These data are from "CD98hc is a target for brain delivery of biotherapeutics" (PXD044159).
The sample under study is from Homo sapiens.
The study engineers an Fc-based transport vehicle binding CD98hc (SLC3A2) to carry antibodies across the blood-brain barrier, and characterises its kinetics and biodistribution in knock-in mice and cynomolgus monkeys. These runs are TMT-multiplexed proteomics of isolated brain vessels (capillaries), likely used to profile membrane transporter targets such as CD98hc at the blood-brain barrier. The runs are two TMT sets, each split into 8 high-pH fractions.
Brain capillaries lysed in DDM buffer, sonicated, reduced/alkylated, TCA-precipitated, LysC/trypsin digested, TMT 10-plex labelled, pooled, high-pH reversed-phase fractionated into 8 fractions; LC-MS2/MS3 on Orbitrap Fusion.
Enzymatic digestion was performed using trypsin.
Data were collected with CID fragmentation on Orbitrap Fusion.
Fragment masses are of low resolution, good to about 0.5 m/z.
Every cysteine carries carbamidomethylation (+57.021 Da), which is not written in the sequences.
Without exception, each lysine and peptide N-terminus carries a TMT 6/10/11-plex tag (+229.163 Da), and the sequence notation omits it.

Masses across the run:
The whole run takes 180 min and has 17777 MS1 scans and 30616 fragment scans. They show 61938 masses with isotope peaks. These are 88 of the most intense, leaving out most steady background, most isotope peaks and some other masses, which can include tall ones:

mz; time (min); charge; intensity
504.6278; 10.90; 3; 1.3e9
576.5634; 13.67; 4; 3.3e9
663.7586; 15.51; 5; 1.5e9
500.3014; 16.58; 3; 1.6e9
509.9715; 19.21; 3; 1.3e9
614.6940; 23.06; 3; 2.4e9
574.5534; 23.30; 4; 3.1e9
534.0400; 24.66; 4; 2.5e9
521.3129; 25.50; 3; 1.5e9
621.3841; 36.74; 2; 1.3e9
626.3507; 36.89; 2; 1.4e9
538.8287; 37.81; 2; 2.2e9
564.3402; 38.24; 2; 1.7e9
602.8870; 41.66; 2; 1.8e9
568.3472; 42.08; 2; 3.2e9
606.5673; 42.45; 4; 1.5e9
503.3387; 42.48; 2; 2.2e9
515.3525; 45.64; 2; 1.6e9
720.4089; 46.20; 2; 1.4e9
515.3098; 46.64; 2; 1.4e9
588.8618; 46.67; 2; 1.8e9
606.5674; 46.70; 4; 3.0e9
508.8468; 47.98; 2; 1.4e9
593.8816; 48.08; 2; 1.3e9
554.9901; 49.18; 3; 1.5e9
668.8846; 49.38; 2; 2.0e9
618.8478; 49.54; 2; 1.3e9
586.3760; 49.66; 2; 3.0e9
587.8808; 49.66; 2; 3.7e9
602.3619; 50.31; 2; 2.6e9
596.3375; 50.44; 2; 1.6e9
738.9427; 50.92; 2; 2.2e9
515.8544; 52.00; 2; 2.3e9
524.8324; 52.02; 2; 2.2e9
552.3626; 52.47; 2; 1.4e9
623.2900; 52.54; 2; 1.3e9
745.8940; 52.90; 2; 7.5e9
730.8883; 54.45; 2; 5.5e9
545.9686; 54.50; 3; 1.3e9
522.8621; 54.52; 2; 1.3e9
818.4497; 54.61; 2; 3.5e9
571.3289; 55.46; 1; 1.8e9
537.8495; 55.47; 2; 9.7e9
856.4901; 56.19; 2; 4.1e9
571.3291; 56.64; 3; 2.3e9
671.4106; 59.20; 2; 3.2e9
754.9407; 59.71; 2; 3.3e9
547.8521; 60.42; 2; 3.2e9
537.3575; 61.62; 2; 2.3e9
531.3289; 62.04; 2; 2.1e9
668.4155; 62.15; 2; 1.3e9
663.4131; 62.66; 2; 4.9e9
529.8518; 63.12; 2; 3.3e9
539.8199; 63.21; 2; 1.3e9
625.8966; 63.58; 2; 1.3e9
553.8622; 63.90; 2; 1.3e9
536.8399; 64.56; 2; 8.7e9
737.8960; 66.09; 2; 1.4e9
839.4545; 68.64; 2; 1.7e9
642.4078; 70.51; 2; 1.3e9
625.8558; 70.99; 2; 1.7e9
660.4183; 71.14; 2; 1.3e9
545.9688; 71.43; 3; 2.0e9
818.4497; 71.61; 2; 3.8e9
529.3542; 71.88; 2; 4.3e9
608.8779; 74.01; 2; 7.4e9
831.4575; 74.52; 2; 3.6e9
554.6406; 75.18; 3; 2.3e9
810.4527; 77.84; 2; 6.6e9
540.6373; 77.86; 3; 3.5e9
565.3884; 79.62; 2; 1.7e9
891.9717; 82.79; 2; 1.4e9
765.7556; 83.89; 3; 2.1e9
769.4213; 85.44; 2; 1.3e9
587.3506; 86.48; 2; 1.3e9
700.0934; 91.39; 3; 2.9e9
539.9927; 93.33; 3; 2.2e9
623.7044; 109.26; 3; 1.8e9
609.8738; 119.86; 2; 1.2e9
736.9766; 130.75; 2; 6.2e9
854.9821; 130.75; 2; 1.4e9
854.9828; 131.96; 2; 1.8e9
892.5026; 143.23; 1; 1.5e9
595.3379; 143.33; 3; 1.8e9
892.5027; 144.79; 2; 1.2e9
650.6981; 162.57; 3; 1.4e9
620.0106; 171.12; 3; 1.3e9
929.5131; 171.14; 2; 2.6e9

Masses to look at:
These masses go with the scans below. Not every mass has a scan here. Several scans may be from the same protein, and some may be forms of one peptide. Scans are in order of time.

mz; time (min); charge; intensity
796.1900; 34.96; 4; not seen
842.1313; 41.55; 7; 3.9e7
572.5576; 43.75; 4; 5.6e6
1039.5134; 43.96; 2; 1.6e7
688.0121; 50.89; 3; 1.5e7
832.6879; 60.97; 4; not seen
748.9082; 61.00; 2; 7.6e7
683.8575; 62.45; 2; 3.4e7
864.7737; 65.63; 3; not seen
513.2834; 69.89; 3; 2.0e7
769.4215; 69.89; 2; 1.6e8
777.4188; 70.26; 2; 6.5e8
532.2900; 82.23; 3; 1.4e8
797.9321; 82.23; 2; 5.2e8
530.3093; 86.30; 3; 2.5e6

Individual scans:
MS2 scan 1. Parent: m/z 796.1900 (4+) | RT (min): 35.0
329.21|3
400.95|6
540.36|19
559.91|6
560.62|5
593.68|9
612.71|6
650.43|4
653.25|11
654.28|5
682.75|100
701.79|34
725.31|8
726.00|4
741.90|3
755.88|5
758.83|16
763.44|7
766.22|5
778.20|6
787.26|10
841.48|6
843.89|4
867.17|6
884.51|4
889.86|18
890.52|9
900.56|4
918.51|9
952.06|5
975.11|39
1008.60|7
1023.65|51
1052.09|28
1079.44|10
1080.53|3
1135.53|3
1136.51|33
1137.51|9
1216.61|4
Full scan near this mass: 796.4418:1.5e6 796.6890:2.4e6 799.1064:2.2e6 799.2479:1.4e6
Possible identities: {"VGPP(+15.99)GPSGNAGPP(+15.99)GPP(+15.99)GPAGKEGGKGPR": "30%"}
From: Collagen alpha-1(I) chain (COL1A1, P02452), if the peptide is right
Peak annotations: y17^3 682.75, y17^2 1023.65, y16^2 975.11, y18^3 701.79, b11 1136.51, y18^2 1052.09, b10^2 540.36, y14^2 889.86, b5 653.25, b10 1079.44, y14^3 593.68, b11 isotope 1137.51, y15^2 918.51, y20^3 763.44, b9 1008.60, y15^3 612.71, y6^2 400.95, y13^2 841.48, b5 isotope 654.28, y25^3 900.56, y16^3 650.43, b18^2 884.51, y23^3 843.89, b15-H2O^2 741.90, b10 isotope 1080.53, y20-H2O^2 1135.53

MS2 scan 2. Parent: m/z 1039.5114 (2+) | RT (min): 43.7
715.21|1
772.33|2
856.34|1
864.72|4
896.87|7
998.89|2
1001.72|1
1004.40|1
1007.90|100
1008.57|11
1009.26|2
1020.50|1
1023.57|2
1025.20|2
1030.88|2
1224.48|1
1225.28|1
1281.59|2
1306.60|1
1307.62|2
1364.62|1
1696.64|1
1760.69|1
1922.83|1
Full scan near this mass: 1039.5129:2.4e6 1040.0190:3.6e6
Possible identities: none found

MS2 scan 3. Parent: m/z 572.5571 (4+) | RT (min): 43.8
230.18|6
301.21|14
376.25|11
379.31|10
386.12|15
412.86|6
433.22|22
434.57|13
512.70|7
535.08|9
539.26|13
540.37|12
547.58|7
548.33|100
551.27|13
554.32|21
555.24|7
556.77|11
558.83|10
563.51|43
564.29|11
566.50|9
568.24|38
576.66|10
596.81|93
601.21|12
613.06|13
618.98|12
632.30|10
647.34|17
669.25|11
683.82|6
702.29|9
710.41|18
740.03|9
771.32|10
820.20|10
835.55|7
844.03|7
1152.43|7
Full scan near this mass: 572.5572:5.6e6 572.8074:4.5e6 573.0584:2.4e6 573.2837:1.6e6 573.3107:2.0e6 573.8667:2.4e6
Possible identities: {"VGP(+15.99)P(+15.99)GPSGNAGPP(+15.99)GPP(+15.99)GPAGK": "35%"}
From: Collagen alpha-1(I) chain (COL1A1, P02452), if the peptide is right
Peak annotations: b10^2 548.33, y11^2 596.81, y2 433.22, b14^2 710.41, b2 386.12, y4^2 or a1 301.21, y7^2 434.57, b10-H2O^2 539.26, y4 601.21, y1 376.25, b5 669.25, y6 771.32, y12^2 632.30, b11^2 576.66, b17^2 844.03, b9^2 512.70, b11 1152.43

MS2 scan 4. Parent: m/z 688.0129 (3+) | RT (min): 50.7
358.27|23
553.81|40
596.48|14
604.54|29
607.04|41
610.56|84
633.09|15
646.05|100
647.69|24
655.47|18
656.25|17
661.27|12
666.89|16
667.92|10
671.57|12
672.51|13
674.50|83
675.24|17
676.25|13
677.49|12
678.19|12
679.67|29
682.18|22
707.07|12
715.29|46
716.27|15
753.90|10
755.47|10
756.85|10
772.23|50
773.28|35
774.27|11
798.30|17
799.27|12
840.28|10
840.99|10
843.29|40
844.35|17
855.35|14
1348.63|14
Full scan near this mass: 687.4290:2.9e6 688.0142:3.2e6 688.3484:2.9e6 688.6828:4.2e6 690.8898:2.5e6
Possible identities: {"GPP(+15.99)GP(+15.99)MGPPGLAGPP(+15.99)GESGR": "10%", "GP(+15.99)P(+15.99)GPMGPPGLAGPP(+15.99)GESGR": "10%", "GPP(+15.99)GPM(+15.99)GPPGLAGPP(+15.99)GESGR": "10%"}
The fragments leave the site open.
From: Collagen alpha-1(I) chain (COL1A1, P02452), if the peptide is right
Peak annotations, taking the likeliest candidate: b12^2 646.05, b11^2 610.56, b13^2 674.50, y8 772.23, y7 715.29, b10^2 553.81, y9 843.29, y13^2 604.54, y7^2 358.27, prec-H2O^3 682.18, b6 798.30, y9 isotope 844.35, y7 isotope 716.27, y14^2 633.09, b7 855.35, y18^2 840.28

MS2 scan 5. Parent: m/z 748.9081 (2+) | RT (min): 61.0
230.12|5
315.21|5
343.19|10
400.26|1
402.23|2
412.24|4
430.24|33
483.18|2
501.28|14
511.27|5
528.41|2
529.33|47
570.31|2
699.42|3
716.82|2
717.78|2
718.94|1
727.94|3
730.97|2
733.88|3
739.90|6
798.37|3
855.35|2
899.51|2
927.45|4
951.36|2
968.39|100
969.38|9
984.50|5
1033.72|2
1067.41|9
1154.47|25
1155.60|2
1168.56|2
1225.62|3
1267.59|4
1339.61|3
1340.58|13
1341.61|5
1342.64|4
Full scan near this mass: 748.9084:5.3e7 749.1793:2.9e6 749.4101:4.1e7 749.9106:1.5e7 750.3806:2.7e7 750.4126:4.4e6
Possible identities: {"ISVP(+15.99)GPMGPSGPR": "99%"}
From: Collagen alpha-1(I) chain (COL1A1, P02452)
Peak annotations: y10 968.39, b3 529.33, b2 430.24, y12 1154.47, a3 501.28, b1 343.19, y11 1067.41, y10 isotope 969.38, prec-H2O^2 739.90, b3-H2O 511.27, b8 984.50, a1 315.21, b2-H2O 412.24, b7 927.45, b5 699.42, y8 798.37, b11 1225.62, y9 855.35, y10-NH3 951.36, y12 isotope 1155.60, a2 402.23, b10 1168.56

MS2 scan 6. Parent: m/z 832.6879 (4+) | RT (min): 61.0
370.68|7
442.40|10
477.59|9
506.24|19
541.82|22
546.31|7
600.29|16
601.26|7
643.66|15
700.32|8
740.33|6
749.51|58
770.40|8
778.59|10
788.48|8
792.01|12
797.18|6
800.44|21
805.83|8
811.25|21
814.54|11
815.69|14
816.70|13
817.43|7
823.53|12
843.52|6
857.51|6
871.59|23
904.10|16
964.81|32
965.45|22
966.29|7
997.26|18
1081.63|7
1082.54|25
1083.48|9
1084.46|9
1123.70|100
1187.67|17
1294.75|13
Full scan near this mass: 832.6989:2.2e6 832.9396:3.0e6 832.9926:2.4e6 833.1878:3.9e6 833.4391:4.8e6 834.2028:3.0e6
Possible identities: {"GANGAP(+15.99)GIAGAP(+15.99)GFPGARGPSGPQGP(+15.99)GGPP(+15.99)GPK": "15%", "GANGAP(+15.99)GIAGAP(+15.99)GFP(+15.99)GARGPSGPQGPGGPP(+15.99)GPK": "15%"}
The fragments leave the site open.
From: Collagen alpha-1(I) chain (COL1A1, P02452), if the peptide is right
Peak annotations, taking the likeliest candidate: y22^2 1123.70, y22^3 749.51, y19^2 964.81, b11 1082.54, b11^2 541.82, b10^2 506.24, y24^2 1187.67, b5 600.29, y19^3 or y4 643.66, b28^2 1294.75, b8^2 442.40, b11 isotope 1083.48, b14^2 700.32, b7 770.40, y5^2 370.68, b5 isotope 601.26, y16-H2O^2 843.52, y5 740.33

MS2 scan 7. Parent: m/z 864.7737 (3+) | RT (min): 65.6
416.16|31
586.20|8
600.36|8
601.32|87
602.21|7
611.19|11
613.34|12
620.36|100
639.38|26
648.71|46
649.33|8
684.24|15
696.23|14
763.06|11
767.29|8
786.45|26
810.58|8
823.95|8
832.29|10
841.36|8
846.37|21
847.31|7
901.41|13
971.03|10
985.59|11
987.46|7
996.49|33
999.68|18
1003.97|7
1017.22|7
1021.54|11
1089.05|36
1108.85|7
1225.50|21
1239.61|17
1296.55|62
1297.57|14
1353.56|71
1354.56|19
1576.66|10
Possible identities: {"GEP(+15.99)GPP(+15.99)GPAGFAGPP(+15.99)GADGQPGAK": "30%"}
From: Collagen alpha-1(I) chain (COL1A1, P02452), if the peptide is right
Peak annotations: y11^2 620.36, y4 601.32, b13 1353.56, b12 or y12 1296.55, b12^2 or y12^2 648.71, y22^2 1089.05, b20^2 996.49, b2 416.16, y6 or y15^2 786.45, b17^2 846.37, b11 1225.50, b13 isotope 1354.56, y11 1239.61, y13^2 684.24, y7 901.41, b11^2 613.34, b9 1021.54, b4 586.20, y20^2 1003.97, b23^2 1108.85, y4 isotope 602.21, b20-H2O^2 987.46

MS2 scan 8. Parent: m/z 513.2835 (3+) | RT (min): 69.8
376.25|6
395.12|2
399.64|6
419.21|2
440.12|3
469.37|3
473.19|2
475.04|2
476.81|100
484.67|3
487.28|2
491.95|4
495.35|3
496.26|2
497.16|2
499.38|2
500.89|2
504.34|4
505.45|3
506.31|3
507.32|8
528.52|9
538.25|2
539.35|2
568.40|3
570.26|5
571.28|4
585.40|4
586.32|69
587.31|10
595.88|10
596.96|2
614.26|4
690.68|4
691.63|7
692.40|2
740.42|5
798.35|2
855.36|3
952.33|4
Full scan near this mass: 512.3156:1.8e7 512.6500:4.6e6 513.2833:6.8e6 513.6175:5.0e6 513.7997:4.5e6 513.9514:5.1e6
Compared with scan 5, the neutral mass is about 41.03 Da heavier. Recurring here: that scan's y8 and y9. Moved by the same mass: that scan's b5 to 740.42 (b6 here).
Possible identities: {"GISVPGPMGPSGPR": "90%"}
From: Collagen alpha-1(I) chain (COL1A1, P02452)
Peak annotations: y10^2 476.81, b4 586.32, b4 isotope 587.31, y8^2 399.64, y6 570.26, b6 740.42, y10 952.33, b4-H2O 568.40, y9 855.36, y8 798.35, b3 487.28

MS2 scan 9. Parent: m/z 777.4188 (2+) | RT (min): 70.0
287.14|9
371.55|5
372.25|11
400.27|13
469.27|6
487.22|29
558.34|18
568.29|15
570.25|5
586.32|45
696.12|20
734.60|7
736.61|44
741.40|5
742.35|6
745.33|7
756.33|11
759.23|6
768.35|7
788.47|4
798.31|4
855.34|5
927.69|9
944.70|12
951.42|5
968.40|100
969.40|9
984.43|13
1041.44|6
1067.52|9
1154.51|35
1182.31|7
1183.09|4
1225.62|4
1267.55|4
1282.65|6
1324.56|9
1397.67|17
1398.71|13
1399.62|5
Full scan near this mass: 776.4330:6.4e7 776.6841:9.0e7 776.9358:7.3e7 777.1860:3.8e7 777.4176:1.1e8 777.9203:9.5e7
Relative to scan 8, the neutral mass is about 15.99 Da heavier. Shared peaks include that scan's b3, b4, y6, y8 and y9. Moved by the same mass: scan 8's b6 to 756.33, y10 to 968.40.
Possible identities: {"GISVP(+15.99)GPMGPSGPR": "99%"}
From: Collagen alpha-1(I) chain (COL1A1, P02452)
Peak annotations: y10 968.40, b4 586.32, y12 1154.51, b3 487.22, a4 558.34, b4-H2O 568.29, b2 400.27, b8 984.43, a2 372.25, b6 756.33, b1 287.14, y10 isotope 969.40, y11 1067.52, prec-H2O^2 768.35, b3-H2O 469.27, b9 1041.44, b12 1282.65, y10-NH3 951.42, y9 855.34, y6 570.25, y8 798.31, b11 1225.62, y13 1267.55

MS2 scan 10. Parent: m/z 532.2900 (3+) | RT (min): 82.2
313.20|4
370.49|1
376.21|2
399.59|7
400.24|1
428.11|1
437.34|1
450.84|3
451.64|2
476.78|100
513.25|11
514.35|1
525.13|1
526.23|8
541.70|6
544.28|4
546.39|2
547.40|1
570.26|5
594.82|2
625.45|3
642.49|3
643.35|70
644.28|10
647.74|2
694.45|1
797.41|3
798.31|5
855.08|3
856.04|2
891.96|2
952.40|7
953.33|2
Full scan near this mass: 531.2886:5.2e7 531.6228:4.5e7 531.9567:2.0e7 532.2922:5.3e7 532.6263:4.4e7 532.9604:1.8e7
Relative to scan 8, this peptide measures about 57.02 Da heavier. The peaks in common include scan 8's y6, y8, y10 and y10^2. Shifted by that mass: that scan's b3 to 544.28 (b4 here), b4 to 643.35 (b5 here), b6 to 797.41 (b7 here).
Possible identities: {"GGISVPGPMGPSGPR": "90%"}
From: Collagen alpha-1(I) chain (COL1A1, P02452)
Peak annotations: y10^2 476.78, b5 643.35, y5 513.25, b5 isotope 644.28, y11^2 or b4-H2O 526.23, y10 952.40, b10^2 541.70, y8 798.31, y6 570.26, b4 544.28, b7 797.41, y10 isotope 953.33, y5 isotope 514.35

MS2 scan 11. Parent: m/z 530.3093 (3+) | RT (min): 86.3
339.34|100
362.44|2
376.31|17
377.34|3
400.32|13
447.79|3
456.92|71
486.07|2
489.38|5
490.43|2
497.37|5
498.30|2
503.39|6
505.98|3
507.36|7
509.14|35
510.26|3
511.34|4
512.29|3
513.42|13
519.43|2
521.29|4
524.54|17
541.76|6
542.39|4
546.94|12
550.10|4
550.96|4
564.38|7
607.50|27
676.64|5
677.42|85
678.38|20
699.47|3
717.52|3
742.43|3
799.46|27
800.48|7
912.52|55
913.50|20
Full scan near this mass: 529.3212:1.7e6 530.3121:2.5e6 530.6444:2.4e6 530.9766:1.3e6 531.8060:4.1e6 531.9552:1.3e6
Possible identities: {"GLP(+15.99)GTAGLP(+15.99)GMK": "55%"}
From: Collagen alpha-1(I) chain (COL1A1, P02452), if the peptide is right
Peak annotations: y4^2 339.34, y4 677.42, b8^2 456.92, b8 912.52, b7 799.46, b11^2 607.50, b8 isotope 913.50, y4 isotope 678.38, y1 376.31, prec-H2O^3 524.54, b3 or b9^2 513.42, b2 400.32, y3 564.38, y2 507.36, b7 isotope 800.48, y2-H2O 489.38, b6 742.43, b8-H2O^2 447.79, y1 isotope 377.34

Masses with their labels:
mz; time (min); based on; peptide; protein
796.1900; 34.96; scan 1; VGPP(+15.99)GPSGNAGPP(+15.99)GPP(+15.99)GPAGKEGGKGPR (only a guess); COL1A1, if the peptide is right
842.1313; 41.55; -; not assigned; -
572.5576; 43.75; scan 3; VGP(+15.99)P(+15.99)GPSGNAGPP(+15.99)GPP(+15.99)GPAGK (only a guess); COL1A1, if the peptide is right
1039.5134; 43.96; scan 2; not assigned; -
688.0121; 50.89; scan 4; GPP(+15.99)GP(+15.99)MGPPGLAGPP(+15.99)GESGR (only a guess); COL1A1, if the peptide is right
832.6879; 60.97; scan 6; GANGAP(+15.99)GIAGAP(+15.99)GFPGARGPSGPQGP(+15.99)GGPP(+15.99)GPK (only a guess); COL1A1, if the peptide is right
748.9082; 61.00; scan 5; ISVP(+15.99)GPMGPSGPR; COL1A1
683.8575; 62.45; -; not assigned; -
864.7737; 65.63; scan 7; GEP(+15.99)GPP(+15.99)GPAGFAGPP(+15.99)GADGQPGAK (only a guess); COL1A1, if the peptide is right
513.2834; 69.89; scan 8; GISVPGPMGPSGPR; COL1A1
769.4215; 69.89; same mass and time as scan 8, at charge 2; GISVPGPMGPSGPR; COL1A1
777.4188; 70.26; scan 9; GISVP(+15.99)GPMGPSGPR; COL1A1
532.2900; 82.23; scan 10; GGISVPGPMGPSGPR; COL1A1
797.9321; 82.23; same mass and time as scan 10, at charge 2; GGISVPGPMGPSGPR; COL1A1
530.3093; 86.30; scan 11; GLP(+15.99)GTAGLP(+15.99)GMK (uncertain); COL1A1, if the peptide is right

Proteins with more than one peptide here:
- Scans 5, 8, 9 and 10: 3 peptides of Collagen alpha-1(I) chain (COL1A1, P02452). These scans cover residues 173-187 of its 1464 residues. Scans 1, 3, 4, 6, 7 and 11 may belong here too.